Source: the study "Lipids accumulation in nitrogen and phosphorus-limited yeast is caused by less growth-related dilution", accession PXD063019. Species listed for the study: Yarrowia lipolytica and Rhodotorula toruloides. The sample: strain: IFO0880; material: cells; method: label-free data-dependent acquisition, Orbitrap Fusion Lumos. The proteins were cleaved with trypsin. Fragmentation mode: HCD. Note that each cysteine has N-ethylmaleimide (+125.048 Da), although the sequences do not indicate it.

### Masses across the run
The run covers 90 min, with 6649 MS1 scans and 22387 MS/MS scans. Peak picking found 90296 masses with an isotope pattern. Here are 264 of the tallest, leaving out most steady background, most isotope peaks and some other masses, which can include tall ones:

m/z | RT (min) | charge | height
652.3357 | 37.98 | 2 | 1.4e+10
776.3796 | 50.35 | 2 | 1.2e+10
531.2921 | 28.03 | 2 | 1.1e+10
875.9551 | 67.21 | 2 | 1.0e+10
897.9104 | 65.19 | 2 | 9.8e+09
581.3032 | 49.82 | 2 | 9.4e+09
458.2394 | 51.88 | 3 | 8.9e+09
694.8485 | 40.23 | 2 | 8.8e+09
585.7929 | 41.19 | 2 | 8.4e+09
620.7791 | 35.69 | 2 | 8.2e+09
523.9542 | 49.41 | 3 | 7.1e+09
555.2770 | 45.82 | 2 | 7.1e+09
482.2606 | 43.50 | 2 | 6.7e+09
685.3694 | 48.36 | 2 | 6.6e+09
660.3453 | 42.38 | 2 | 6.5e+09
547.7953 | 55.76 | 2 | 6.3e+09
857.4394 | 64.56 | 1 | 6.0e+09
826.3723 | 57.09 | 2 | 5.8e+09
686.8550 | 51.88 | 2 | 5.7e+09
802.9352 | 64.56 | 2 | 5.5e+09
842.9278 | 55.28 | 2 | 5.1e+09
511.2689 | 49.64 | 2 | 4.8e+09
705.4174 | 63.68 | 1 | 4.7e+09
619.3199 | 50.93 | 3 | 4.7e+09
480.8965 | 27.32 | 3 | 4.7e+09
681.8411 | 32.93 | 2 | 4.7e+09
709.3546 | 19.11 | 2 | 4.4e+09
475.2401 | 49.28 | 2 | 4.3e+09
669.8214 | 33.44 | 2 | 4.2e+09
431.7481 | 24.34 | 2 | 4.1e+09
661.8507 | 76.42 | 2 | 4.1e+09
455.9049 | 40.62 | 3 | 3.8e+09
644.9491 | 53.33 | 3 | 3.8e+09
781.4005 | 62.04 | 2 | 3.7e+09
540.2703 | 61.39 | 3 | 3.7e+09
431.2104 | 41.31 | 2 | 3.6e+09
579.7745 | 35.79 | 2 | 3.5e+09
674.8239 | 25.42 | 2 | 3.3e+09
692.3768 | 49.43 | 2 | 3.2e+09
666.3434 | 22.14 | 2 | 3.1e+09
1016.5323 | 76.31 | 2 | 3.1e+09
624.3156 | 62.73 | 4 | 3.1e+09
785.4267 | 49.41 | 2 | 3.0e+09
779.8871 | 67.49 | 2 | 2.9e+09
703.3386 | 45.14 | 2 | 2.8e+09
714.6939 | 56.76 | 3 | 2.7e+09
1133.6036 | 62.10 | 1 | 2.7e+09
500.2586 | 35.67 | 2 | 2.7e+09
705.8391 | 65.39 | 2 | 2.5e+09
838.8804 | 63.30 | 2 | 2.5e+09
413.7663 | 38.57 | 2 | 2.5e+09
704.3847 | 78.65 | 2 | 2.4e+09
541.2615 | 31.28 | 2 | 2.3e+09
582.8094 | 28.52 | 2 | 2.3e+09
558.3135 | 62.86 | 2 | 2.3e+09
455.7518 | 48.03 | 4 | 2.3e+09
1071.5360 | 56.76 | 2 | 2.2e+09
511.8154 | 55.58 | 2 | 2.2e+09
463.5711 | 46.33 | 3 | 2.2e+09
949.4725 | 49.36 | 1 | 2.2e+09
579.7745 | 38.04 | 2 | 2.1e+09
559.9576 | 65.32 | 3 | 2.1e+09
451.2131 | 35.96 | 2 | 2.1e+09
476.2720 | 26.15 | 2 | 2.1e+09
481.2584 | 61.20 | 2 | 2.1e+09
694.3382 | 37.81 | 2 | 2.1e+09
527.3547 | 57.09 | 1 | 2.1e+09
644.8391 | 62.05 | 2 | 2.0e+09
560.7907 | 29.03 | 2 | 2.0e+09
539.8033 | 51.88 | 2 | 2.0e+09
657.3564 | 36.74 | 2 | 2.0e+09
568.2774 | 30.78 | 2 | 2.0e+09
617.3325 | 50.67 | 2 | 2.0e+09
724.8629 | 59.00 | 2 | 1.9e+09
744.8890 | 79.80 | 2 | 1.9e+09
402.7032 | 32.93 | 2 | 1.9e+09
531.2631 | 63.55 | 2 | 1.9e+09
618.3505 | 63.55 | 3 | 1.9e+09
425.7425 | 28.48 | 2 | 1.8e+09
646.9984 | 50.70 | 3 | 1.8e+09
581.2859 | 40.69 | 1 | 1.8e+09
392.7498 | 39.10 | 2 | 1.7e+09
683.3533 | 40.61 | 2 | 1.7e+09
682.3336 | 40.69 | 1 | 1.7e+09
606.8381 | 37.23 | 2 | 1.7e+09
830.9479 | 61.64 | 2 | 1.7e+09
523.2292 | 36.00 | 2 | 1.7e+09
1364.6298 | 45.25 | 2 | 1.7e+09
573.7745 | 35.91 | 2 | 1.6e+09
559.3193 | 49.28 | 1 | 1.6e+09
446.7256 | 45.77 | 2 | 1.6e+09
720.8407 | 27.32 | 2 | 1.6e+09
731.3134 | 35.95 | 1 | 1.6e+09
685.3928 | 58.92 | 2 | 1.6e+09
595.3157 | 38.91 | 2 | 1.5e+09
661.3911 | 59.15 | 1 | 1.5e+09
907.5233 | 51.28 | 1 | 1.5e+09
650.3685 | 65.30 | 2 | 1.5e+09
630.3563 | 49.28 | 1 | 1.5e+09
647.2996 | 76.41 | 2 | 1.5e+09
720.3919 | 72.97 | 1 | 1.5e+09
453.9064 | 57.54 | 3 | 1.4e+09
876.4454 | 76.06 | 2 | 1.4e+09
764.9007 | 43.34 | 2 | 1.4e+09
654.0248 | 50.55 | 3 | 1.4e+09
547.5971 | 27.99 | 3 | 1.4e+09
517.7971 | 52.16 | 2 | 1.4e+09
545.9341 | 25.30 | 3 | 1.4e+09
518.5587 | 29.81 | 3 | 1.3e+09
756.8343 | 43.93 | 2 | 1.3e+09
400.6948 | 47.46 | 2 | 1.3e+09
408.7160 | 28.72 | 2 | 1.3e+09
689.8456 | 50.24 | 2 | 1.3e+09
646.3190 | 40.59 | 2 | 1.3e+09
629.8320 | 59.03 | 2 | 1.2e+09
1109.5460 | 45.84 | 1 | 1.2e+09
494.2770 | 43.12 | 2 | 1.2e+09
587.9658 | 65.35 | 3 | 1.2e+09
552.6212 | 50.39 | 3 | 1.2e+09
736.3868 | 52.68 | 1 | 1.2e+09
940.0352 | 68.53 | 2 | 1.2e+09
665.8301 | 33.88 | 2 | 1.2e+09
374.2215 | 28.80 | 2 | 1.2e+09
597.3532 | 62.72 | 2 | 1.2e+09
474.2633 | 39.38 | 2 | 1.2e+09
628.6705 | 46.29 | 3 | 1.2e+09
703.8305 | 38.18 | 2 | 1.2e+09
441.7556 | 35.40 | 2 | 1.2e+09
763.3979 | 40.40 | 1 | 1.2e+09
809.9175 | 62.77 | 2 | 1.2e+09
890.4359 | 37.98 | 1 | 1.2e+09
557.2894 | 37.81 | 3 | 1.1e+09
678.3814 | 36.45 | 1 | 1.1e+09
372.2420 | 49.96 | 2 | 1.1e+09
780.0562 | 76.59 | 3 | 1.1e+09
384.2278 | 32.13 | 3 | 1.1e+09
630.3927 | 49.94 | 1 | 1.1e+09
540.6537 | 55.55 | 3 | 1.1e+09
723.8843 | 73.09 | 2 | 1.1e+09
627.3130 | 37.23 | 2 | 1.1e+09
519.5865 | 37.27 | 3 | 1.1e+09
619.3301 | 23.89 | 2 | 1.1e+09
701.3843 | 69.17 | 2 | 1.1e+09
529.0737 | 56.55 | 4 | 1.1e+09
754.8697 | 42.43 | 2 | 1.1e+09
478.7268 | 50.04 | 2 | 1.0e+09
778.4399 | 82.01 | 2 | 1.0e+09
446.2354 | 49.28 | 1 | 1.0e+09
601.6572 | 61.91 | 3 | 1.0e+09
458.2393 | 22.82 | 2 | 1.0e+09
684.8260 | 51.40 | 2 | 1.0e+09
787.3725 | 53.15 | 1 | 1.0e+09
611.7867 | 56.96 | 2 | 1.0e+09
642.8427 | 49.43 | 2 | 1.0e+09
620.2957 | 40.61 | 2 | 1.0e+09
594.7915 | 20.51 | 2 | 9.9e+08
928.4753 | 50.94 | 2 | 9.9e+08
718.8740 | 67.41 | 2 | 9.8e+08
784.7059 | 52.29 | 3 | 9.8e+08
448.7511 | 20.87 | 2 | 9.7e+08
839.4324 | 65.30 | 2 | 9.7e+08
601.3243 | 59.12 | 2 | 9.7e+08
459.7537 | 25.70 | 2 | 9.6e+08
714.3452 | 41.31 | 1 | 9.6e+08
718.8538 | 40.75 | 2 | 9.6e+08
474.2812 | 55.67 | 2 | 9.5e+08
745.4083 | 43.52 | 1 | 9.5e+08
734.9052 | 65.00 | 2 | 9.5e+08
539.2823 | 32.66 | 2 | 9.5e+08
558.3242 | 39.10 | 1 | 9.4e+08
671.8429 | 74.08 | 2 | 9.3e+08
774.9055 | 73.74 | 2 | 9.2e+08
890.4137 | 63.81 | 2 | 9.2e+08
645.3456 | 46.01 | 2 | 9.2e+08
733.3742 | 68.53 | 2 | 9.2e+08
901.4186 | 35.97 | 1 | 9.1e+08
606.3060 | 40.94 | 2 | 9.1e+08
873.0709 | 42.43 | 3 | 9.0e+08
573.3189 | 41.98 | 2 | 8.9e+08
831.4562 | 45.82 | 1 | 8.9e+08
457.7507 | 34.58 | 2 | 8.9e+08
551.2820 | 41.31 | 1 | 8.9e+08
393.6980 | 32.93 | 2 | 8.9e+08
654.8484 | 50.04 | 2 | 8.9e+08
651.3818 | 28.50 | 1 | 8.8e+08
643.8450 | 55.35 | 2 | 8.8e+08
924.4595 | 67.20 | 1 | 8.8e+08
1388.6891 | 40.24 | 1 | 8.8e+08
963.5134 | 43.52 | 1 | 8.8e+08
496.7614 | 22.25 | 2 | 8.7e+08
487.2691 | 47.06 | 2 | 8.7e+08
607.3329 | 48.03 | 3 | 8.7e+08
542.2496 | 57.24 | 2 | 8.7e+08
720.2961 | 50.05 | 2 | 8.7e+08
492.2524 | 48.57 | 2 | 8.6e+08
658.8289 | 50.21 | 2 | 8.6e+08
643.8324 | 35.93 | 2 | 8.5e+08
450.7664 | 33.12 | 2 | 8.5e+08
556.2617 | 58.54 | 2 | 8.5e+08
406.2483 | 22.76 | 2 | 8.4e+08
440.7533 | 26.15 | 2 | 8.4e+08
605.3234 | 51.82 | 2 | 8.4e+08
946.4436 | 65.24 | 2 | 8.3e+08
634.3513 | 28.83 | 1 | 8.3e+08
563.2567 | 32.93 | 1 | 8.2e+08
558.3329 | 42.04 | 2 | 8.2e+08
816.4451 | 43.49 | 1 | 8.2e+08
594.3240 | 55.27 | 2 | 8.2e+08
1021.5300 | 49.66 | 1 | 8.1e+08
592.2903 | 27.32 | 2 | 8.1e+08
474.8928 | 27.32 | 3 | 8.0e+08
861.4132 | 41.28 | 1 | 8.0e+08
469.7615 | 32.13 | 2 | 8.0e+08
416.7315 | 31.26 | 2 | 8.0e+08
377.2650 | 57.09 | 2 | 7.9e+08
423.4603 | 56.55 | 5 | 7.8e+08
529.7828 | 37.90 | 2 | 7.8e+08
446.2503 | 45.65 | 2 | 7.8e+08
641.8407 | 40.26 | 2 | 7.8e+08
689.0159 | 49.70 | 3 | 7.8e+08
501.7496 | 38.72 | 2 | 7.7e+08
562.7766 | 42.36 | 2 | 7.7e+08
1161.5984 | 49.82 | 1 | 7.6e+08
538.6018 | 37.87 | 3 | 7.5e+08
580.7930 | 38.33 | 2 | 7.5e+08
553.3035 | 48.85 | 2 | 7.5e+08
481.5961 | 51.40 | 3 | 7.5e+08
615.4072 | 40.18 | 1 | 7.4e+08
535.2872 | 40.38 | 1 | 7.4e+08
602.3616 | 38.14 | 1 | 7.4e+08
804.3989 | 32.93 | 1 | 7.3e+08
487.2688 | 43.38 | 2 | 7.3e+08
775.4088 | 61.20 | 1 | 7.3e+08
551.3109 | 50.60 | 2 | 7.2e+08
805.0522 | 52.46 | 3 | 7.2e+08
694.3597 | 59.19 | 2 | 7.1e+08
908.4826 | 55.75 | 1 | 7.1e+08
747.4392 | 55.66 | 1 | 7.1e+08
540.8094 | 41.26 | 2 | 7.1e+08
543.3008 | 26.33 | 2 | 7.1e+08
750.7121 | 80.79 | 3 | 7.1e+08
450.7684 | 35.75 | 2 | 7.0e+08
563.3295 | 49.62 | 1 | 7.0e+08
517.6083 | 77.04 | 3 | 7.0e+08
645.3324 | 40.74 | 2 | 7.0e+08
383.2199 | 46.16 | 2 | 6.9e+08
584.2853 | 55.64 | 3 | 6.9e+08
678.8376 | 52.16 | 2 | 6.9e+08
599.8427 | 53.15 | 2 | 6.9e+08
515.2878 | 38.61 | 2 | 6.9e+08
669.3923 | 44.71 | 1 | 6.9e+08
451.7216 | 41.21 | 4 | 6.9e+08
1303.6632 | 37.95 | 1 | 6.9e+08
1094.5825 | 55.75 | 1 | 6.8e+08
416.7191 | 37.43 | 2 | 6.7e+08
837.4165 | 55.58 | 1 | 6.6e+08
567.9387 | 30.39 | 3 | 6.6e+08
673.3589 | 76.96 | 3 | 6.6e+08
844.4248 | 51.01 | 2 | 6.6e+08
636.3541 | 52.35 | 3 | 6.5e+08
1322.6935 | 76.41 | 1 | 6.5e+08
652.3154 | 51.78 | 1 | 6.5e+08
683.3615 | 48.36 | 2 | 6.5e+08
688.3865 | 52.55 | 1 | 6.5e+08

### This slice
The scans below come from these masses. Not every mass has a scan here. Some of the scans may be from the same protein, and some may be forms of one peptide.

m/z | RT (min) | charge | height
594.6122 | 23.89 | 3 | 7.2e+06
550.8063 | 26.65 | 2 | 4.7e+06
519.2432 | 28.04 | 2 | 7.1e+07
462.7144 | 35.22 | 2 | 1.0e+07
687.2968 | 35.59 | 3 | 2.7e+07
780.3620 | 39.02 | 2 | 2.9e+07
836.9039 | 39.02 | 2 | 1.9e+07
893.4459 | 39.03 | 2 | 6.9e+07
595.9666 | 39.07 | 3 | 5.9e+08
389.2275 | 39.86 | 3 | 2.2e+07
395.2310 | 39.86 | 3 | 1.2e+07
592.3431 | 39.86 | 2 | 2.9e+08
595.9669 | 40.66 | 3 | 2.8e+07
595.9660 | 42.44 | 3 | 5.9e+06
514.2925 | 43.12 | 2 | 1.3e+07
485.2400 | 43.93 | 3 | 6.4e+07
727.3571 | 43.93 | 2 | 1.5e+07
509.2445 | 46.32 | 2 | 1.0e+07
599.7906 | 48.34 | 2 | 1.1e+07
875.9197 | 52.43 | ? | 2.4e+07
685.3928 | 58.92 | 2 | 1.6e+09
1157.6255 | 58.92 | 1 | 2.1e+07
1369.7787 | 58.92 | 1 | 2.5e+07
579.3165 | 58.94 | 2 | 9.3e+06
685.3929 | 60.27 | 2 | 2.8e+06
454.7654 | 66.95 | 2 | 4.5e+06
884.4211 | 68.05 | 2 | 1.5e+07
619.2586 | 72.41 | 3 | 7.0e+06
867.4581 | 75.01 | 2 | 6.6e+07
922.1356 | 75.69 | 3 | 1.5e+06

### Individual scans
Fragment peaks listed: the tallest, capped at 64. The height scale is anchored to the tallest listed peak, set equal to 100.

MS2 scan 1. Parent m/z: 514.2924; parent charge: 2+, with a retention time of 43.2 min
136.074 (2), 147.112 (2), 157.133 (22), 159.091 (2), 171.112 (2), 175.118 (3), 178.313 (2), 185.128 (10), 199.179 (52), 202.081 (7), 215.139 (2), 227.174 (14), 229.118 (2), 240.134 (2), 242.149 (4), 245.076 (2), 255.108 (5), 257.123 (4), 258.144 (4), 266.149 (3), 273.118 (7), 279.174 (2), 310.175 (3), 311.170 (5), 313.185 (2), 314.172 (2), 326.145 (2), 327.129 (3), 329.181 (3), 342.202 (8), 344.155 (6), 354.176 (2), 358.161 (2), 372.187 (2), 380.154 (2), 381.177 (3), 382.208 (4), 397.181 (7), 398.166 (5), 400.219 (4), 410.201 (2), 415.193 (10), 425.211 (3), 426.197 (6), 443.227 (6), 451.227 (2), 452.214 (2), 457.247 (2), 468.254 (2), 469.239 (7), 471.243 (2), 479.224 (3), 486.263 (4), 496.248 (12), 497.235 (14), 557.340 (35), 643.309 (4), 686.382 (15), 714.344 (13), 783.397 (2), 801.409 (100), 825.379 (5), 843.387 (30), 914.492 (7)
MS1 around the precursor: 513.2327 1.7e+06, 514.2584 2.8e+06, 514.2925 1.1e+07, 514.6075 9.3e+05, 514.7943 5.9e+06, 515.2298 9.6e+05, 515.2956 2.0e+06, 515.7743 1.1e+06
First choice: LIDEPTAIR (very high)
Fragment matches:
175.118  y_1
557.340  y_5
279.174  y_5²⁺
686.382  y_6
801.409  y_7
914.492  y_8
227.174  b_2
342.202  b_3
471.243  b_4
783.397  y_7-H2O
199.179  a_2
157.133  internal AI-CO
185.128  internal AI
229.118  internal ID
245.076  internal DE
358.161  internal IDE

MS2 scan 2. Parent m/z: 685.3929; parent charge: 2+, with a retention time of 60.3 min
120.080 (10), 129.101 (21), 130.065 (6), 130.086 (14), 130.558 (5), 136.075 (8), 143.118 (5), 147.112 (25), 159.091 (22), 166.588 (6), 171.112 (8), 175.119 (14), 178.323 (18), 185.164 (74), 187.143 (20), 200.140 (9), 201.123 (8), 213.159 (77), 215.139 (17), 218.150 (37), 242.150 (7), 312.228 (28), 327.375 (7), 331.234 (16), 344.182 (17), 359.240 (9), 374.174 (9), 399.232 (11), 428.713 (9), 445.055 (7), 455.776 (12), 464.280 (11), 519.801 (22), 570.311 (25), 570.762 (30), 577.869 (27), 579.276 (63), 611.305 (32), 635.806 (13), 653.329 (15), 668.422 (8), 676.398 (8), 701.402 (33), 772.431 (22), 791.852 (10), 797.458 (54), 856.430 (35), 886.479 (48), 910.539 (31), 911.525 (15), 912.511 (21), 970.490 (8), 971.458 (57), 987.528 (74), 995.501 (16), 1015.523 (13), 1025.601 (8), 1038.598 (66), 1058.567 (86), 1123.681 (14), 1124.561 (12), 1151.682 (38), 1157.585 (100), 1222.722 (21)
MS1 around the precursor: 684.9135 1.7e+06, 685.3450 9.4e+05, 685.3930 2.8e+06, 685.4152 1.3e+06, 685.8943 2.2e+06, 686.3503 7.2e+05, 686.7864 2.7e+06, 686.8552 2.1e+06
First choice: LVVATNANDILAR (very high)
Fragment matches:
175.119  y_1
359.240  y_3
701.402  y_6
772.431  y_7
886.479  y_8
987.528  y_9
1058.567  y_10
213.159  b_2
312.228  b_3
970.490  y_9-NH3
570.311  y_11-H2O²⁺
185.164  a_2
676.398  precursor-H2O²⁺
Probable second peptide in the scan: VDRALLELQIAK (2+, m/z 684.91): y_1 147.112, y_2 218.150, y_3 331.234, b_8 910.539, b_9 1038.598, b_10 1151.682, b_11 1222.722

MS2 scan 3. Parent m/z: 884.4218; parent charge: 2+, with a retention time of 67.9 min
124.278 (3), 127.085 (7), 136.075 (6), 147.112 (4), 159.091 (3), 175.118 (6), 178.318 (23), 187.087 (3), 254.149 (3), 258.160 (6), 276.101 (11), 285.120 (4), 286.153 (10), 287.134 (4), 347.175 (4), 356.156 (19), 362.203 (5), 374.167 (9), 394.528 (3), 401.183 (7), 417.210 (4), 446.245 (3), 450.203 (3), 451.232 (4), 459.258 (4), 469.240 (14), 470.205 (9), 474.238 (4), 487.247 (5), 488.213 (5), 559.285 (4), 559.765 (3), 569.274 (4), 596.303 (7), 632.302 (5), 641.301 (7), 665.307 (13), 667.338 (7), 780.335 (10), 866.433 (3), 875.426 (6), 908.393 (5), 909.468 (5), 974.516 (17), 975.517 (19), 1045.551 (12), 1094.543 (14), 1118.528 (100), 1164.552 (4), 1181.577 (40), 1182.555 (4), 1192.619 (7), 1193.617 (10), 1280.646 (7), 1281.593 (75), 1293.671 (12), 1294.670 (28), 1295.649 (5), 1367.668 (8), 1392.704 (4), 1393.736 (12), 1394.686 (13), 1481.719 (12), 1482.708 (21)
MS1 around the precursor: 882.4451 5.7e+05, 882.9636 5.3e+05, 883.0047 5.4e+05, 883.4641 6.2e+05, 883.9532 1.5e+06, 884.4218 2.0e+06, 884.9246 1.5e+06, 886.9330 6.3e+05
First choice: ASQSIYPLQN[Deamidated]CYVR (very high)
Fragment matches:
175.118  y_1
665.307  y_4
780.335  y_5
908.393  y_6
1118.528  y_8
559.765  y_8²⁺
1281.593  y_9
641.301  y_9²⁺
1394.686  y_10
1481.719  y_11
287.134  b_3
374.167  b_4
487.247  b_5
356.156  b_4-H2O
469.240  b_5-H2O
632.302  b_6-H2O
459.258  a_5
875.426  precursor-H2O²⁺
136.075  immonium Y

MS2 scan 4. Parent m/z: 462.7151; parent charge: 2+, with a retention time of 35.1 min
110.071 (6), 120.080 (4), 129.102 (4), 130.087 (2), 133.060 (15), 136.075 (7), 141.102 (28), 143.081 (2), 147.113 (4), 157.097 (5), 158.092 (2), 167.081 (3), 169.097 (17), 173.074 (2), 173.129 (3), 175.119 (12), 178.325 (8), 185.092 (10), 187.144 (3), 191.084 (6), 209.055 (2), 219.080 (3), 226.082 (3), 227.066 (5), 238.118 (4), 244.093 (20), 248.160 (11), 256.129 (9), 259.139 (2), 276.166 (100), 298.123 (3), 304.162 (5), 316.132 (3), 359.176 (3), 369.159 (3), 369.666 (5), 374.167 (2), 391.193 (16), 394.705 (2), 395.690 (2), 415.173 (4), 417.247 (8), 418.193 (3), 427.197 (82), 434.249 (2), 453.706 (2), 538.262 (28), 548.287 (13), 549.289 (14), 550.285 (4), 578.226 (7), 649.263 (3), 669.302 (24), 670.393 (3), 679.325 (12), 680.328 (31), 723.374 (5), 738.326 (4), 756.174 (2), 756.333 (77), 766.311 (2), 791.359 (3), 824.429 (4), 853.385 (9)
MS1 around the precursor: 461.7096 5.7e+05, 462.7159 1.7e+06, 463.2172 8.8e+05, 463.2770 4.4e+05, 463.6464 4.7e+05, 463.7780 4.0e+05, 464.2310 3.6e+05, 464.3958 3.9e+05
First choice: APSMFDTR (very high)
Fragment matches:
175.119  y_1
276.166  y_2
391.193  y_3
538.262  y_4
669.302  y_5
756.333  y_6
853.385  y_7
427.197  y_7²⁺
169.097  b_2
256.129  b_3
649.263  b_6
158.092  y_1-NH3
259.139  y_2-NH3
374.167  y_3-NH3
738.326  y_6-H2O
369.666  y_6-H2O²⁺
418.193  y_7-H2O²⁺
238.118  b_3-H2O
369.159  b_4-H2O
141.102  a_2
453.706  precursor-H2O²⁺
157.097  internal PS-CO
167.081  internal PS-H2O
185.092  internal PS
191.084  internal SM-CO
219.080  internal SM
298.123  internal PSM-H2O
316.132  internal PSM
578.226  internal PSMFD
120.080  immonium F

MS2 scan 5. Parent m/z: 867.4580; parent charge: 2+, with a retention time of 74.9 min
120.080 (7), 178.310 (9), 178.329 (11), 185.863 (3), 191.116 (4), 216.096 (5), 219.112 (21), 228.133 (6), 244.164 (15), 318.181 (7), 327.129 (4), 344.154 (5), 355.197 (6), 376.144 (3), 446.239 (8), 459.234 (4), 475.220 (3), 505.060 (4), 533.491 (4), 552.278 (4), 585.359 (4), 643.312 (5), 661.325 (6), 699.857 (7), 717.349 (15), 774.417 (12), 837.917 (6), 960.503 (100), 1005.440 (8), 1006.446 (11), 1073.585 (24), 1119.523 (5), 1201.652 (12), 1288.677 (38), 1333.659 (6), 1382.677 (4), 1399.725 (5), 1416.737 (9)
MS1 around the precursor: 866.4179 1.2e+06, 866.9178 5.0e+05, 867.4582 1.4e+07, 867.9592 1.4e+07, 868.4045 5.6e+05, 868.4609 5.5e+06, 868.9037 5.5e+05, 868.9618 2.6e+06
First choice: FAVQSQIPYDVLEPK (very high)
Fragment matches:
244.164  y_2
585.359  y_5
960.503  y_8
1073.585  y_9
1201.652  y_10
1288.677  y_11
1416.737  y_12
219.112  b_2
318.181  b_3
446.239  b_4
661.325  b_6
774.417  b_7
355.197  y_3-H2O
191.116  a_2
216.096  internal QS
228.133  internal VQ
344.154  internal QSQ
475.220  internal PYDV
717.349  internal PYDVLE
120.080  immonium F

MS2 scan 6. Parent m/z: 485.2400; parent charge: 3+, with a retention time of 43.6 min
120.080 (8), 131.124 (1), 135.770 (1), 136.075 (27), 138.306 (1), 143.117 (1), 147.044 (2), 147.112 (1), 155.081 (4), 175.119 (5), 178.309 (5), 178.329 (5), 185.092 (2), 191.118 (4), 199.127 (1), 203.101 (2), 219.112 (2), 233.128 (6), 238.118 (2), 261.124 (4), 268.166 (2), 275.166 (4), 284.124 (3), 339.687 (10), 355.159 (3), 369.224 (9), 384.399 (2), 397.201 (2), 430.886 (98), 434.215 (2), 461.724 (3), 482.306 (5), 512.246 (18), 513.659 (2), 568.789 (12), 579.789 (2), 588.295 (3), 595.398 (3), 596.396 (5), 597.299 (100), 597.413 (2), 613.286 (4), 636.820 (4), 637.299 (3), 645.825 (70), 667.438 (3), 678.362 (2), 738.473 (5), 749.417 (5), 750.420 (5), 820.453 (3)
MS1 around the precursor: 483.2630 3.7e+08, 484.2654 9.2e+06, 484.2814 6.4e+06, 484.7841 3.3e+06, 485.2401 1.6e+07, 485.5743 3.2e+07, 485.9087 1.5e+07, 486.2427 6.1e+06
First choice: YPGLTEDEAFRR (very high)
Fragment matches:
175.119  y_1
275.166  y_4²⁺
678.362  y_5
339.687  y_5²⁺
397.201  y_6²⁺
461.724  y_7²⁺
512.246  y_8²⁺
568.789  y_9²⁺
597.299  y_10²⁺
645.825  y_11²⁺
430.886  y_11³⁺
261.124  b_2
588.295  y_10-H2O²⁺
636.820  y_11-H2O²⁺
233.128  a_2
155.081  internal PG
191.118  internal AF-CO
219.112  internal AF
268.166  internal PGL
613.286  internal PGLTED
120.080  immonium F
136.075  immonium Y

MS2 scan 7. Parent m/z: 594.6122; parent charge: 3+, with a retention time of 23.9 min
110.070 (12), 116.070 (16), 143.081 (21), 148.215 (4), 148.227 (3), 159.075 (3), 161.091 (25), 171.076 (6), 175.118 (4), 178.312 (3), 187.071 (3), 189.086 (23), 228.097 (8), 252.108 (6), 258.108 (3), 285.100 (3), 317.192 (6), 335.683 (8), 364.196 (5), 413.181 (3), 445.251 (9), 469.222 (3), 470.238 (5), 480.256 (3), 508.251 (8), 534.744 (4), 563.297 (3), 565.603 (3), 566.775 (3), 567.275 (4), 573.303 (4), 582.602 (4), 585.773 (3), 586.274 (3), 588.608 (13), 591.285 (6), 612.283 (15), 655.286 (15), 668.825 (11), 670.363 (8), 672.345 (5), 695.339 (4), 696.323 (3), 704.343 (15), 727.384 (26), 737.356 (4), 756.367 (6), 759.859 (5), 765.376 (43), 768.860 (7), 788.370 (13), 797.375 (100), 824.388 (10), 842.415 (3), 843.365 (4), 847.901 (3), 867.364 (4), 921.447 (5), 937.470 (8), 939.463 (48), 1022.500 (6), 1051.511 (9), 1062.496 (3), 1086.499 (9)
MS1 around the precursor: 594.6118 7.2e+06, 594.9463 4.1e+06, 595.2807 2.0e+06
First choice: STGEALHM[Oxidation]PDGPQQAAR (very high)
Fragment matches:
175.118  y_1
317.192  y_3
445.251  y_4
573.303  y_5
670.363  y_6
335.683  y_6²⁺
727.384  y_7
364.196  y_7²⁺
842.415  y_8
939.463  y_9
470.238  y_9²⁺
1086.499  y_10
612.283  y_11²⁺
668.825  y_12²⁺
704.343  y_13²⁺
768.860  y_14²⁺
797.375  y_15²⁺
847.901  y_16²⁺
565.603  y_16³⁺
189.086  b_2
696.323  b_7
843.365  b_8
921.447  y_9-H2O
1022.500  y_10-CH4SO
534.744  y_10-H2O²⁺
672.345  y_13-CH4SO²⁺
695.339  y_13-H2O²⁺
759.859  y_14-H2O²⁺
765.376  y_15-CH4SO²⁺
788.370  y_15-H2O²⁺
171.076  b_2-H2O
228.097  b_3-H2O
413.181  b_8-H2O²⁺
161.091  a_2
588.608  precursor-H2O³⁺
143.081  internal AA
159.075  internal TG
187.071  internal GE
258.108  internal GEA
285.100  internal HM[Oxidation]
469.222  internal ALHM[Oxidation]
110.070  immonium H

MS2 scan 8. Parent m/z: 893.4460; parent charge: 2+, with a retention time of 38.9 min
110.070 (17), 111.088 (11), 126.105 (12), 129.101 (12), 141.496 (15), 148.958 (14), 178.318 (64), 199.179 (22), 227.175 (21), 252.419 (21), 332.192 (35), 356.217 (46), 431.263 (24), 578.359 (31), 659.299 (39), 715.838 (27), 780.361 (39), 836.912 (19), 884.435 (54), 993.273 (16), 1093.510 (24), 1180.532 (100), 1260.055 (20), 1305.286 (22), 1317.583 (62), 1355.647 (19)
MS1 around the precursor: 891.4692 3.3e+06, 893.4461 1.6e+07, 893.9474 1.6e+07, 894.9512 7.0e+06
First choice: LLELHSSSTEEEVGQK (very high)
Fragment matches:
332.192  y_3
431.263  y_4
1093.510  y_10
1180.532  y_11
1317.583  y_12
659.299  y_12²⁺
715.838  y_13²⁺
780.361  y_14²⁺
836.912  y_15²⁺
227.175  b_2
356.217  b_3
1355.647  b_12
129.101  y_1-H2O
199.179  a_2
884.435  precursor-H2O²⁺
110.070  immonium H

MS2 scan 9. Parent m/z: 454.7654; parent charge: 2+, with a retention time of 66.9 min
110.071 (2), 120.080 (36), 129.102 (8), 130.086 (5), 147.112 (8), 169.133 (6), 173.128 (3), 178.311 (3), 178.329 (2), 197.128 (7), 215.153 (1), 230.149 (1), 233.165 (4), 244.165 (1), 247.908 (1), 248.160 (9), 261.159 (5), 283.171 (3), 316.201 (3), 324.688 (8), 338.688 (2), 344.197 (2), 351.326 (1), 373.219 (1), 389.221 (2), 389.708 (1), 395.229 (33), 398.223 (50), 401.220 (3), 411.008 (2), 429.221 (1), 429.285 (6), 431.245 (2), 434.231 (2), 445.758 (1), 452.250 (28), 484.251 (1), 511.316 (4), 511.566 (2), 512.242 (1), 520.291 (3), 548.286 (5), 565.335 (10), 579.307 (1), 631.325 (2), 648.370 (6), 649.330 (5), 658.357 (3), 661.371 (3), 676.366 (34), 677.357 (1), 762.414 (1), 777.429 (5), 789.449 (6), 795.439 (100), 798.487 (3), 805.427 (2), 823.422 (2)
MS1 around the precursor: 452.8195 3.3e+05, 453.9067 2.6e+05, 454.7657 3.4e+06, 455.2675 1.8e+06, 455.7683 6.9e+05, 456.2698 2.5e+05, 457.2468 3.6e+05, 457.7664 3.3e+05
First choice: LFT[Dehydrated]IGFTK (high)
Fragment matches:
147.112  y_1
248.160  y_2
395.229  y_3
452.250  y_4
565.335  y_5
283.171  y_5²⁺
648.370  y_6
324.688  y_6²⁺
795.439  y_7
398.223  y_7²⁺
261.159  b_2
344.197  b_3
661.371  b_6
762.414  b_7
129.102  y_1-H2O
130.086  y_1-NH3
230.149  y_2-H2O
777.429  y_7-H2O
389.221  y_7-H2O²⁺
389.708  y_7-NH3²⁺
233.165  a_2
316.201  a_3
445.758  precursor-H2O²⁺
169.133  internal T[Dehydrated]I-CO
197.128  internal T[Dehydrated]I
401.220  internal FT[Dehydrated]IG
120.080  immonium F

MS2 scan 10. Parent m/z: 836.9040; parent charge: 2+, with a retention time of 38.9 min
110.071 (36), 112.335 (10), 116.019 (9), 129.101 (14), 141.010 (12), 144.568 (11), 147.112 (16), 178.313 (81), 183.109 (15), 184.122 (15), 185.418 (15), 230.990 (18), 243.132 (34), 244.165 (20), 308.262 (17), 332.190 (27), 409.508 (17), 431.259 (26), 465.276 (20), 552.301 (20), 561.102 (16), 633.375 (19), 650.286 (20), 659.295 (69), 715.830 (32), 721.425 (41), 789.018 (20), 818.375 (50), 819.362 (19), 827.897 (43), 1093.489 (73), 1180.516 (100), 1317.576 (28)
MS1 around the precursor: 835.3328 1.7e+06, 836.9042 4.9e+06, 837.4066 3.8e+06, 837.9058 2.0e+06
Against scan 8, this peptide measures about 113.08 Da lighter. The two peak together, so the shorter may have broken off the longer in the ion source. Shared peaks include that scan's y_3, y_4, y_10, y_11, y_12, y_12²⁺ and y_13²⁺. Moved by the same mass: scan 8's b_3 to 243.132 (b_2 here).
First choice: LELHSSSTEEEVGQK (very high)
Fragment matches:
147.112  y_1
332.190  y_3
431.259  y_4
818.375  y_7
1093.489  y_10
1180.516  y_11
1317.576  y_12
659.295  y_12²⁺
715.830  y_13²⁺
243.132  b_2
129.101  y_1-H2O
650.286  y_12-H2O²⁺
827.897  precursor-H2O²⁺
110.071  immonium H

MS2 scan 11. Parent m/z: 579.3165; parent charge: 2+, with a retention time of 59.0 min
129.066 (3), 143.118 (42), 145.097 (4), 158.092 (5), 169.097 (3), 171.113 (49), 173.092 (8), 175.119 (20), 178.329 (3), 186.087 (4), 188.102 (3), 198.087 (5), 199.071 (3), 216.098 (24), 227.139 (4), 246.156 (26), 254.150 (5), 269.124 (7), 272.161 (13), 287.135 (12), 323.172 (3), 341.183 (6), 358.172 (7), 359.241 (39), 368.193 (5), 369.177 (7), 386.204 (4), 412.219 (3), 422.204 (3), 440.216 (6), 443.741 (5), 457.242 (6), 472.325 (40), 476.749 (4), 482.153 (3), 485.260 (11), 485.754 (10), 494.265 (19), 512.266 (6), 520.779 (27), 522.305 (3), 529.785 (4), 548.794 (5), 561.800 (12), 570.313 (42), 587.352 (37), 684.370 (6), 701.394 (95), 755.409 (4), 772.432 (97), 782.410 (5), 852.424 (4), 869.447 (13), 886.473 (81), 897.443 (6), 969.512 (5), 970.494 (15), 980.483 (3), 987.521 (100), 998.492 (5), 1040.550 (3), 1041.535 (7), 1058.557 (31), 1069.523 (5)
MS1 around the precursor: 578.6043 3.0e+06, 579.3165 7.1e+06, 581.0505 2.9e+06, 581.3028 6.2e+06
Against scan 2, the neutral mass is about 212.15 Da lighter. Shared peaks include that scan's y_1, y_3, y_6, y_7, y_8, y_9 and y_10.
First choice: VATNANDILAR (very high)
Fragment matches:
175.119  y_1
246.156  y_2
359.241  y_3
472.325  y_4
587.352  y_5
701.394  y_6
772.432  y_7
886.473  y_8
443.741  y_8²⁺
987.521  y_9
494.265  y_9²⁺
1058.557  y_10
529.785  y_10²⁺
171.113  b_2
272.161  b_3
386.204  b_4
457.242  b_5
158.092  y_1-NH3
684.370  y_6-NH3
755.409  y_7-NH3
869.447  y_8-NH3
969.512  y_9-H2O
970.494  y_9-NH3
485.260  y_9-H2O²⁺
485.754  y_9-NH3²⁺
1040.550  y_10-H2O
1041.535  y_10-NH3
520.779  y_10-H2O²⁺
254.150  b_3-H2O
368.193  b_4-H2O
369.177  b_4-NH3
440.216  b_5-NH3
143.118  a_2
570.313  precursor-H2O²⁺
145.097  internal AT-CO
173.092  internal AT
186.087  internal NA
188.102  internal TN-CO
198.087  internal TN-H2O
216.098  internal TN
269.124  internal ATN-H2O
287.135  internal ATN
358.172  internal ATNA

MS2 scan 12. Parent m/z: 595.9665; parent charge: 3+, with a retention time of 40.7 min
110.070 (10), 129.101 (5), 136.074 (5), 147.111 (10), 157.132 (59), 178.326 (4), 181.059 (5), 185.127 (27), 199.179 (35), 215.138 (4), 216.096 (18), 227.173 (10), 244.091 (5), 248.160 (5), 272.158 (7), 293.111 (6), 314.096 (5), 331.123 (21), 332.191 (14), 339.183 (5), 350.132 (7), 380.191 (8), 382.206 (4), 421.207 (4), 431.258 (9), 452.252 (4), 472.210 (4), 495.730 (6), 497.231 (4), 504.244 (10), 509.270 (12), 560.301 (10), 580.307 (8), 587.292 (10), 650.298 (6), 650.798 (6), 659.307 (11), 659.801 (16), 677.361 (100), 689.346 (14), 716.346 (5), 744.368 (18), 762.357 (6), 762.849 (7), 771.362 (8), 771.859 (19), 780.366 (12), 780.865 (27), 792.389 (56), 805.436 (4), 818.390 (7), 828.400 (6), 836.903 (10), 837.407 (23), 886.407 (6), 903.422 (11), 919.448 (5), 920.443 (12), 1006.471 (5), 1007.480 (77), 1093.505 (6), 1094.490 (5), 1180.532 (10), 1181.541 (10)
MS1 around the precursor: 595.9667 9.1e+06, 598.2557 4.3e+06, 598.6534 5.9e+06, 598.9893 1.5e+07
Same neutral mass as scan 8, in a different charge state, but 2 min later. The peaks in common include scan 8's b_2, y_3, y_4, y_10, y_11, y_12²⁺, y_14²⁺ and y_15²⁺.
First choice: LLELHSSSTEEEVGQK (very high)
Fragment matches:
147.111  y_1
332.191  y_3
431.258  y_4
560.301  y_5
689.346  y_6
818.390  y_7
919.448  y_8
1006.471  y_9
1093.505  y_10
1180.532  y_11
659.307  y_12²⁺
780.366  y_14²⁺
836.903  y_15²⁺
227.173  b_2
129.101  y_1-H2O
650.298  y_12-H2O²⁺
650.798  y_12-NH3²⁺
771.362  y_14-H2O²⁺
771.859  y_14-NH3²⁺
828.400  y_15-NH3²⁺
199.179  a_2
380.191  internal ELH
110.070  immonium H
1181.541  y_11 13C

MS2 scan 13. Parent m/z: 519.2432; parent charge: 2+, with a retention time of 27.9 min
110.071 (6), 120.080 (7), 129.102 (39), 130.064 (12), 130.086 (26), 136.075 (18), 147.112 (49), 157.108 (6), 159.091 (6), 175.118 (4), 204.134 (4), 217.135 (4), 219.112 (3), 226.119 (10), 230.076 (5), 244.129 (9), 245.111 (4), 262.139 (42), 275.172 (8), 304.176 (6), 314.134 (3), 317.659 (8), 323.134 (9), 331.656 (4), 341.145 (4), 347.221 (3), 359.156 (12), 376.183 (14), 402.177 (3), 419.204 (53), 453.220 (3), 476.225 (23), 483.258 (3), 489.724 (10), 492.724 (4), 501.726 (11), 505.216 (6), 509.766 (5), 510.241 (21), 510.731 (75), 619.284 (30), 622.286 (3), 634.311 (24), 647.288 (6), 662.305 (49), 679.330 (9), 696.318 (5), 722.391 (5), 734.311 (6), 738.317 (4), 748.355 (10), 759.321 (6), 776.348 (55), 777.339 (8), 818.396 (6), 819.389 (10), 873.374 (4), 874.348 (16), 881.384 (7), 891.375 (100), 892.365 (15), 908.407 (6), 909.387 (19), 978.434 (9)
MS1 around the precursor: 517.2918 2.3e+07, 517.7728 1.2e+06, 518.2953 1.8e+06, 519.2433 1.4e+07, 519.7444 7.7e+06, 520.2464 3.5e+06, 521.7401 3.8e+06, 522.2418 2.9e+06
First choice: RFDGWNDK (very high)
Fragment matches:
147.112  y_1
262.139  y_2
376.183  y_3
619.284  y_5
734.311  y_6
881.384  y_7
304.176  b_2
419.204  b_3
476.225  b_4
662.305  b_5
331.656  b_5²⁺
776.348  b_6
891.375  b_7
129.102  y_1-H2O
130.086  y_1-NH3
244.129  y_2-H2O
245.111  y_2-NH3
359.156  y_3-NH3
402.177  b_3-NH3
759.321  b_6-NH3
874.348  b_7-NH3
634.311  a_5
748.355  a_6
510.241  precursor-H2O²⁺
510.731  precursor-NH3²⁺
230.076  internal ND
120.080  immonium F
159.091  immonium W

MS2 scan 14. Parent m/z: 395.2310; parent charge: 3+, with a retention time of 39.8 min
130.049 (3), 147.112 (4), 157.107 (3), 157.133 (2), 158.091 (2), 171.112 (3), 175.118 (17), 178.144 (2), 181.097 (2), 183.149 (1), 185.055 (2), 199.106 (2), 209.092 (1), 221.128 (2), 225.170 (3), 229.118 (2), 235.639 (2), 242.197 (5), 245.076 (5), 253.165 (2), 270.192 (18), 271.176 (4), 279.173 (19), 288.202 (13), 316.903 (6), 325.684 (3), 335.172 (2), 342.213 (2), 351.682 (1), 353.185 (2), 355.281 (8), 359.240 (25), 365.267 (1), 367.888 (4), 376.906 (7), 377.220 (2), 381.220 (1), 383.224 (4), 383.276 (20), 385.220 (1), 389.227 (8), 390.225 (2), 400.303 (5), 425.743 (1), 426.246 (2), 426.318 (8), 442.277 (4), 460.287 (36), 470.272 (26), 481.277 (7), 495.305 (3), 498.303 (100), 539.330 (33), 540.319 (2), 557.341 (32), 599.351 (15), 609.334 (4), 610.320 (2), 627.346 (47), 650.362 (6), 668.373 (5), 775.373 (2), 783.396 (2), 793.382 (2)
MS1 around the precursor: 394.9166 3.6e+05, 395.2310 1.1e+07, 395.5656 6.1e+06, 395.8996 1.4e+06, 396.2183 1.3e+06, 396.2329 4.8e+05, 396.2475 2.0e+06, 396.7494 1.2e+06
Relative to scan 1, this peptide measures about 156.10 Da heavier. The peaks in common include scan 1's y_1, y_5 and y_5²⁺. Shifted by that mass: that scan's b_2 to 383.276 (b_3 here), b_3 to 498.303 (b_4 here), b_4 to 627.346 (b_5 here).
First choice: RLIDEPTAIR (very high)
Fragment matches:
175.118  y_1
288.202  y_2
359.240  y_3
460.287  y_4
557.341  y_5
279.173  y_5²⁺
270.192  b_2
383.276  b_3
498.303  b_4
627.346  b_5
157.107  y_1-H2O
158.091  y_1-NH3
271.176  y_2-NH3
342.213  y_3-NH3
442.277  y_4-H2O
539.330  y_5-H2O
540.319  y_5-NH3
668.373  y_6-H2O
783.396  y_7-H2O
253.165  b_2-NH3
365.267  b_3-H2O
481.277  b_4-NH3
609.334  b_5-H2O
610.320  b_5-NH3
242.197  a_2
355.281  a_3
599.351  a_5
389.227  precursor-H2O³⁺
171.112  internal PT-CO
181.097  internal PT-H2O
199.106  internal PT
229.118  internal ID
245.076  internal DE

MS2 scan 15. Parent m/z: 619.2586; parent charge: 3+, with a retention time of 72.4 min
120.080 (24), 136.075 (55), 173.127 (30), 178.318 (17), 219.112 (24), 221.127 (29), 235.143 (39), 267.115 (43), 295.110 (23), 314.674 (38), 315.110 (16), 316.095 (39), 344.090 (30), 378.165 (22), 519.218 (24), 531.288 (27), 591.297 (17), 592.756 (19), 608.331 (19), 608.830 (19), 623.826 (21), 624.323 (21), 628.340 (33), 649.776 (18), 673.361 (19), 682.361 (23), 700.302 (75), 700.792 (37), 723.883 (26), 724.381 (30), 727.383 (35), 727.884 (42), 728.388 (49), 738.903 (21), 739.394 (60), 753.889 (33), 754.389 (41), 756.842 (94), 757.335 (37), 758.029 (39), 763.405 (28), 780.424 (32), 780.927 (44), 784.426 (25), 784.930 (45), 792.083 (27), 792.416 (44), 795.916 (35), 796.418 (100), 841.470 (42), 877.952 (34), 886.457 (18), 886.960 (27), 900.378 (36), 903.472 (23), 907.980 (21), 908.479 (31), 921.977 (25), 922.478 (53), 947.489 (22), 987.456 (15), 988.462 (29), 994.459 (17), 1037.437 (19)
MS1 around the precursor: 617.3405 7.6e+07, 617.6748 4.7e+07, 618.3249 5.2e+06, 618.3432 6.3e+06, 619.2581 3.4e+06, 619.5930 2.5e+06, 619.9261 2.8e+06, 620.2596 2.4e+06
First choice: N[Deamidated]CLTNFHGMDFTSDK (moderate)
Fragment matches:
900.378  y_8
1037.437  y_9
519.218  y_9²⁺
592.756  y_10²⁺
649.776  y_11²⁺
700.302  y_12²⁺
756.842  y_13²⁺
344.090  b_2
316.095  a_2
120.080  immonium F

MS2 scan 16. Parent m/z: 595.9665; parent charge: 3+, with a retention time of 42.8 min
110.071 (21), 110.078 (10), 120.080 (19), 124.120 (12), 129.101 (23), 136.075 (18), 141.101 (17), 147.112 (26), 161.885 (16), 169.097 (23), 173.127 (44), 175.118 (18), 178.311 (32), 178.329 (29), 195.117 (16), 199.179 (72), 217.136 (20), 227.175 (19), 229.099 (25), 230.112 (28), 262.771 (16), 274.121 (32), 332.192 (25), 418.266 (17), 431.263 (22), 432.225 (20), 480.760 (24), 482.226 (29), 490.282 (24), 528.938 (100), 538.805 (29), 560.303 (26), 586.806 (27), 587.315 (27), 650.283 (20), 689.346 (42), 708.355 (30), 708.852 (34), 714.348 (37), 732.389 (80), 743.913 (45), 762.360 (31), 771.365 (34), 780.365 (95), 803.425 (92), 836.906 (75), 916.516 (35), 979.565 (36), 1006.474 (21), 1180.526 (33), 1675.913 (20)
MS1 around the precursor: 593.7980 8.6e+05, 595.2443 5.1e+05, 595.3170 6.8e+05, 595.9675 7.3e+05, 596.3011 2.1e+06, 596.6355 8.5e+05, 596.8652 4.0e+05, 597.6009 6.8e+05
The same precursor as scan 12, but 2 min later. The peaks in common include that scan's y_3, y_4, y_5, y_6, y_9, y_11, y_14²⁺ and y_15²⁺.
First choice: LLELHSSSTEEEVGQK (very high)
Fragment matches:
147.112  y_1
332.192  y_3
431.263  y_4
560.303  y_5
689.346  y_6
1006.474  y_9
1180.526  y_11
780.365  y_14²⁺
836.906  y_15²⁺
227.175  b_2
129.101  y_1-H2O
650.283  y_12-H2O²⁺
771.365  y_14-H2O²⁺
199.179  a_2
110.071  immonium H

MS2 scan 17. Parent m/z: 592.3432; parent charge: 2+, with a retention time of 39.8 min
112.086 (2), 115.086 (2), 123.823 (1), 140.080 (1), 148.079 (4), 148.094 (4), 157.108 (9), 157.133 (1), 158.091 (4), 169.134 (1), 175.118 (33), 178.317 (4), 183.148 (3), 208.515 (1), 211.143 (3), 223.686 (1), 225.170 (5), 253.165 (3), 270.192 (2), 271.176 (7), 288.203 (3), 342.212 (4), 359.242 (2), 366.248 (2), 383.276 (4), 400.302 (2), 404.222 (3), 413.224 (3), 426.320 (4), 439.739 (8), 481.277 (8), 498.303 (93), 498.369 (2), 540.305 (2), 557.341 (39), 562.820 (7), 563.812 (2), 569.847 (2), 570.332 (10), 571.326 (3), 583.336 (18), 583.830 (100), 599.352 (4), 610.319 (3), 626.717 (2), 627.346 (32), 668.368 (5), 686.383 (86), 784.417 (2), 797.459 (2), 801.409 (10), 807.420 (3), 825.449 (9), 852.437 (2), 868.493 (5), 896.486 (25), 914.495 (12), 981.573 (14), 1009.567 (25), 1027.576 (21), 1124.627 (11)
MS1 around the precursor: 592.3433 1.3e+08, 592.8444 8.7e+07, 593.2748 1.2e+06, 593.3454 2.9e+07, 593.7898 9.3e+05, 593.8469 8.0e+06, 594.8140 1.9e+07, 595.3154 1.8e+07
The same neutral mass as scan 14, in a different charge state and at about the same time. Recurring here: scan 14's b_2, b_3, b_4, b_5, y_1, y_2, y_3 and y_5.
First choice: RLIDEPTAIR (very high)
Fragment matches:
175.118  y_1
288.203  y_2
359.242  y_3
557.341  y_5
686.383  y_6
801.409  y_7
914.495  y_8
1027.576  y_9
270.192  b_2
383.276  b_3
498.303  b_4
627.346  b_5
825.449  b_7
413.224  b_7²⁺
896.486  b_8
1009.567  b_9
157.108  y_1-H2O
158.091  y_1-NH3
271.176  y_2-NH3
342.212  y_3-NH3
668.368  y_6-H2O
253.165  b_2-NH3
366.248  b_3-NH3
481.277  b_4-NH3
610.319  b_5-NH3
404.222  b_7-H2O²⁺
439.739  b_8-H2O²⁺
599.352  a_5
868.493  a_8
981.573  a_9
583.336  precursor-H2O²⁺
583.830  precursor-NH3²⁺
112.086  immonium R-NH3

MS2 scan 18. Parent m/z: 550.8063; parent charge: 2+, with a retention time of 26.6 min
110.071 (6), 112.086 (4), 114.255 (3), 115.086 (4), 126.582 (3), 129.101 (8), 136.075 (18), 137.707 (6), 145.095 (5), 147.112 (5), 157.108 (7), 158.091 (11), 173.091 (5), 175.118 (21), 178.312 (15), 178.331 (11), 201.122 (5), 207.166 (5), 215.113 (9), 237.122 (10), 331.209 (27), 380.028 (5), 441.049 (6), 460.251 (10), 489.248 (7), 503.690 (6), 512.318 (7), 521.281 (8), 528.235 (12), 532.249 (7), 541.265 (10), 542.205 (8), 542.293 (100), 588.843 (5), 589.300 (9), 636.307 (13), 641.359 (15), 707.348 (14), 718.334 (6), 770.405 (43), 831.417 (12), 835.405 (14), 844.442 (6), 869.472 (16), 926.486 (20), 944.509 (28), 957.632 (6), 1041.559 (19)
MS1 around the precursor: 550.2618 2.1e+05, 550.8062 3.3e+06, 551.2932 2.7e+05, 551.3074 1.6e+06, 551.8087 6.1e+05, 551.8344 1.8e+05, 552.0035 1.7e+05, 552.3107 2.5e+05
First choice: RIIEEEVGR (very high)
Fragment matches:
175.118  y_1
331.209  y_3
460.251  y_4
589.300  y_5
718.334  y_6
831.417  y_7
944.509  y_8
512.318  b_4
641.359  b_5
770.405  b_6
869.472  b_7
926.486  b_8
157.108  y_1-H2O
158.091  y_1-NH3
215.113  y_2-NH3
542.293  precursor-NH3²⁺
112.086  immonium R-NH3

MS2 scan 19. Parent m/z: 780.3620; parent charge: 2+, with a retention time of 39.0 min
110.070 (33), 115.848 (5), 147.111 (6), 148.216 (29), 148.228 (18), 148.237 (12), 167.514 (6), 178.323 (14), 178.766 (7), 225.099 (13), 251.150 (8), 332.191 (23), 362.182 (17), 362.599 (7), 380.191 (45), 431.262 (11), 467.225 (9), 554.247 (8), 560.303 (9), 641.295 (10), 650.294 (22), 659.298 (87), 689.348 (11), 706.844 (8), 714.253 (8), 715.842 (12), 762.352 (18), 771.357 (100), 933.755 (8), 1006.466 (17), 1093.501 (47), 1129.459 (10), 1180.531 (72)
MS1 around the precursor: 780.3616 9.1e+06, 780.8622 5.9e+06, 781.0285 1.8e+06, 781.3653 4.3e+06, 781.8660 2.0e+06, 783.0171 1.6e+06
Against scan 10, this peptide measures about 113.08 Da lighter. The two peak together, so the shorter may have broken off the longer in the ion source. Shared peaks include scan 10's y_1, y_3, y_4, y_10, y_11, y_12²⁺ and y_13²⁺.
First choice: ELHSSSTEEEVGQK (very high)
Fragment matches:
147.111  y_1
332.191  y_3
431.262  y_4
560.303  y_5
689.348  y_6
1006.466  y_9
1093.501  y_10
1180.531  y_11
659.298  y_12²⁺
715.842  y_13²⁺
380.191  b_3
467.225  b_4
554.247  b_5
641.295  b_6
1129.459  b_10
650.294  y_12-H2O²⁺
706.844  y_13-H2O²⁺
362.182  b_3-H2O
771.357  precursor-H2O²⁺
225.099  internal HS
251.150  internal LH
110.070  immonium H

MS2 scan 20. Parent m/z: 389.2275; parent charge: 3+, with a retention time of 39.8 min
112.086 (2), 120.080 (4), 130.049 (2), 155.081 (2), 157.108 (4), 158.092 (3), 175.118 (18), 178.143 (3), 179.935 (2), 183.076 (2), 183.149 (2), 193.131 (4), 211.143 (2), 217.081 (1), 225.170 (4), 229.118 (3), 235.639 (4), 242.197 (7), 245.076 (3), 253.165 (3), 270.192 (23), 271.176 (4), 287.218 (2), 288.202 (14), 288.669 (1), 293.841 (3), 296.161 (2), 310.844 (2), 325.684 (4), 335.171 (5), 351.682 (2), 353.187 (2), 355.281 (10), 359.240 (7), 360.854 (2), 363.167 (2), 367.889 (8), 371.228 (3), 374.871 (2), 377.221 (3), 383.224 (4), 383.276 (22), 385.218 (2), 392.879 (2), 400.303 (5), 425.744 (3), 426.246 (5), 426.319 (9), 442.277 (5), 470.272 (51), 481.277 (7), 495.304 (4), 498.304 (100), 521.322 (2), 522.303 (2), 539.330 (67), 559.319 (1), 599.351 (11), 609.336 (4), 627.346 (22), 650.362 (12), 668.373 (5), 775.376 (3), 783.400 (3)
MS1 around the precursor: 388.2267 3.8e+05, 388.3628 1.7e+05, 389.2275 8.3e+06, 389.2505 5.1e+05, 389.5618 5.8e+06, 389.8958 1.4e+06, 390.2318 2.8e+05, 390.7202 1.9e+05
Relative to scan 14, the neutral mass is about 18.01 Da lighter. Recurring here: that scan's b_2, b_3, b_4, b_5, y_1, y_2 and y_3. Shifted by that mass: scan 14's y_4 to 442.277, y_5 to 539.330.
First choice: RLIDEPT[Dehydrated]AIR (high)
Fragment matches:
175.118  y_1
288.202  y_2
359.240  y_3
442.277  y_4
539.330  y_5
668.373  y_6
783.400  y_7
270.192  b_2
383.276  b_3
498.304  b_4
627.346  b_5
157.108  y_1-H2O
158.092  y_1-NH3
271.176  y_2-NH3
521.322  y_5-H2O
522.303  y_5-NH3
650.362  y_6-H2O
325.684  y_6-H2O²⁺
253.165  b_2-NH3
481.277  b_4-NH3
609.336  b_5-H2O
242.197  a_2
355.281  a_3
599.351  a_5
383.224  precursor-H2O³⁺
155.081  internal T[Dehydrated]A
217.081  internal DE-CO
229.118  internal ID
245.076  internal DE
112.086  immonium R-NH3

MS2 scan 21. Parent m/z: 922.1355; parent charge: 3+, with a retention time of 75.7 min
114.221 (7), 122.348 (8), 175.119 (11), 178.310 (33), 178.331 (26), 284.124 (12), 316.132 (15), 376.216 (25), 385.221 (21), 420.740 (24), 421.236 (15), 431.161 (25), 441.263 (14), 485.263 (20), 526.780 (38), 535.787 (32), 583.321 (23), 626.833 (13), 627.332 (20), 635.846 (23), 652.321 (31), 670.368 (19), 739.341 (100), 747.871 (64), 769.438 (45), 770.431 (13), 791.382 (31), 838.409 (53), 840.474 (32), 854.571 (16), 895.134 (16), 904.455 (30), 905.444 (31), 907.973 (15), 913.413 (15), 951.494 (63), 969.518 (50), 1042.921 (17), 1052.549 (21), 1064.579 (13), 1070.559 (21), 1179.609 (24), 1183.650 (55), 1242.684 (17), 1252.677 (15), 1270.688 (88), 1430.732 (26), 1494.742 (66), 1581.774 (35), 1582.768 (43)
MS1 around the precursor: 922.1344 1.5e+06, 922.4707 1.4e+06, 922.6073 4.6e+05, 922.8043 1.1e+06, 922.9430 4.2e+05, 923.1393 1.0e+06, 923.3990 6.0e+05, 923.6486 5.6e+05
First choice: RAAAAAGTVAETLSPAM[Oxidation]DILVSSNFER (very high)
Fragment matches:
175.119  y_1
739.341  y_6
838.409  y_7
951.494  y_8
1064.579  y_9
1179.609  y_10
1494.742  y_13
747.871  y_13²⁺
1581.774  y_14
791.382  y_14²⁺
441.263  b_5
670.368  b_8
769.438  b_9
385.221  b_9²⁺
840.474  b_10
420.740  b_10²⁺
969.518  b_11
485.263  b_11²⁺
1070.559  b_12
535.787  b_12²⁺
1183.650  b_13
1270.688  b_14
635.846  b_14²⁺
1430.732  y_13-CH4SO
376.216  b_9-H2O²⁺
1052.549  b_12-H2O
526.780  b_12-H2O²⁺
583.321  b_13-H2O²⁺
1252.677  b_14-H2O
626.833  b_14-H2O²⁺
627.332  b_14-NH3²⁺
1242.684  a_14
316.132  internal PAM[Oxidation]
431.161  internal PAM[Oxidation]D
1582.768  y_14 13C

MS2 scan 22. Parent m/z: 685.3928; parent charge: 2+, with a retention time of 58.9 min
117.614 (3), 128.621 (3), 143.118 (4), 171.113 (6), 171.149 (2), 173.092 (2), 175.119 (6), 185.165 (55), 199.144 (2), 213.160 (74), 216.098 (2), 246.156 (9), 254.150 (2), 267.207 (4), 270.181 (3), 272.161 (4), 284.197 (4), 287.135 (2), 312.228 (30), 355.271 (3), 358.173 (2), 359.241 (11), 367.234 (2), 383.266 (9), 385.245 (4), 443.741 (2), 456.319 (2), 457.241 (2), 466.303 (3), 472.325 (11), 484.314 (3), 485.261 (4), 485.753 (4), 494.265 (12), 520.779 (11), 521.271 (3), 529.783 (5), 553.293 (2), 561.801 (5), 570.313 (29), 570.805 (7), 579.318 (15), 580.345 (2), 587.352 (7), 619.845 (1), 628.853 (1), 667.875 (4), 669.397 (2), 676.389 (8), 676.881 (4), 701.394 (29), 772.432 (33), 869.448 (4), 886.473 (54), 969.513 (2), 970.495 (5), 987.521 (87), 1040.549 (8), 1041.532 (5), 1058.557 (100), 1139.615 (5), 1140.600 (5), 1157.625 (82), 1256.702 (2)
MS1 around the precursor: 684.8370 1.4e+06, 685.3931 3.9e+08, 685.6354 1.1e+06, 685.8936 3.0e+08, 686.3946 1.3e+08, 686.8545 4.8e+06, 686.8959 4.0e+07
Same precursor as scan 2. Shared peaks include scan 2's b_3, y_1, y_3, y_6, y_7, y_8, y_9 and y_10.
First choice: LVVATNANDILAR (very high)
Fragment matches:
175.119  y_1
246.156  y_2
359.241  y_3
472.325  y_4
587.352  y_5
701.394  y_6
772.432  y_7
886.473  y_8
443.741  y_8²⁺
987.521  y_9
494.265  y_9²⁺
1058.557  y_10
529.783  y_10²⁺
1157.625  y_11
579.318  y_11²⁺
1256.702  y_12
628.853  y_12²⁺
213.160  b_2
312.228  b_3
383.266  b_4
484.314  b_5
669.397  b_7
869.448  y_8-NH3
969.513  y_9-H2O
970.495  y_9-NH3
485.261  y_9-H2O²⁺
485.753  y_9-NH3²⁺
1040.549  y_10-H2O
1041.532  y_10-NH3
520.779  y_10-H2O²⁺
521.271  y_10-NH3²⁺
1139.615  y_11-H2O
1140.600  y_11-NH3
570.805  y_11-NH3²⁺
619.845  y_12-H2O²⁺
466.303  b_5-H2O
580.345  b_6-H2O
185.165  a_2
355.271  a_4
456.319  a_5
676.389  precursor-H2O²⁺
676.881  precursor-NH3²⁺
143.118  internal VA-CO
171.113  internal VA
171.149  internal VV-CO
173.092  internal AT
199.144  internal VV
216.098  internal TN
254.150  internal VAT-H2O
270.181  internal VVA
272.161  internal VAT
287.135  internal ATN
358.173  internal ATNA

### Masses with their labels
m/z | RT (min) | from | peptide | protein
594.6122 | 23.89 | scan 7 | STGEALHM[Oxidation]PDGPQQAAR | FAD-binding domain-containing protein (A0A2T0A0D9)
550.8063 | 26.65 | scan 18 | RIIEEEVGR | threonine synthase (A0A0K3CJ45)
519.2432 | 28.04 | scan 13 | RFDGWNDK | FAD-binding domain-containing protein (A0A2T0A0D9)
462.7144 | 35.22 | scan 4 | APSMFDTR | RPS1
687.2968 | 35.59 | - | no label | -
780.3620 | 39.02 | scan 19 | ELHSSSTEEEVGQK | RPS1
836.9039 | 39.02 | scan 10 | LELHSSSTEEEVGQK | RPS1
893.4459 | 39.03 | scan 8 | LLELHSSSTEEEVGQK | RPS1
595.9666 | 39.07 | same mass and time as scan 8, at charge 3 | LLELHSSSTEEEVGQK | RPS1
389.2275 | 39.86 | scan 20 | RLIDEPT[Dehydrated]AIR | FAD-binding domain-containing protein (A0A2T0A0D9)
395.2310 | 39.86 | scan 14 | RLIDEPTAIR | FAD-binding domain-containing protein (A0A2T0A0D9)
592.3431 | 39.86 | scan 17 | RLIDEPTAIR | FAD-binding domain-containing protein (A0A2T0A0D9)
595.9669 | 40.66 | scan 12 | LLELHSSSTEEEVGQK | RPS1
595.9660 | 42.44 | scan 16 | LLELHSSSTEEEVGQK | RPS1
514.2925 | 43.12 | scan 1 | LIDEPTAIR | FAD-binding domain-containing protein (A0A2T0A0D9)
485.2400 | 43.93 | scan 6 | YPGLTEDEAFRR | threonine synthase (A0A0K3CJ45)
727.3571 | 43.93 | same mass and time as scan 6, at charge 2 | YPGLTEDEAFRR | threonine synthase (A0A0K3CJ45)
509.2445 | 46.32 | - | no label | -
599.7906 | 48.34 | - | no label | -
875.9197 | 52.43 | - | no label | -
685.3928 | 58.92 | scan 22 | LVVATNANDILAR | threonine synthase (A0A0K3CJ45)
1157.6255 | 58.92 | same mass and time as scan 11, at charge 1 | VATNANDILAR | threonine synthase (A0A0K3CJ45)
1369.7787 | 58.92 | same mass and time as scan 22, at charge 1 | LVVATNANDILAR | threonine synthase (A0A0K3CJ45)
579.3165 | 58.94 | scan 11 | VATNANDILAR | threonine synthase (A0A0K3CJ45)
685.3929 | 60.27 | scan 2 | LVVATNANDILAR | threonine synthase (A0A0K3CJ45)
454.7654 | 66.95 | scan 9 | LFT[Dehydrated]IGFTK | RPS1
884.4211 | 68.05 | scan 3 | ASQSIYPLQN[Deamidated]CYVR | RPS1
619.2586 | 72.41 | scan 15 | N[Deamidated]CLTNFHGMDFTSDK (uncertain) | RPS1, if the peptide is right
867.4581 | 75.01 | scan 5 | FAVQSQIPYDVLEPK | threonine synthase (A0A0K3CJ45)
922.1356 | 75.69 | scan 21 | RAAAAAGTVAETLSPAM[Oxidation]DILVSSNFER | threonine synthase (A0A0K3CJ45)

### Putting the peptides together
- Scans 1, 7, 13, 14, 17 and 20: 4 peptides of FAD-binding domain-containing protein (AAT19DRAFT_10338, A0A2T0A0D9). These scans cover residues 220-229, 277-284 and 381-397 of its 439 residues.
- Scans 2, 5, 6, 11, 18, 21 and 22: 6 peptides of threonine synthase (FGENESH: predicted gene_11.46, A0A0K3CJ45). These scans cover residues 251-265, 294-306, 339-350, 383-409 and 622-630 of its 642 residues.
- Scans 3, 4, 8, 9, 10, 12, 16 and 19: 6 peptides of Small ribosomal subunit protein eS1 (RPS1, A0A2T0A0D2). These scans cover residues 34-41, 137-144, 200-213 and 228-243 of its 257 residues. Scan 15 may belong here too.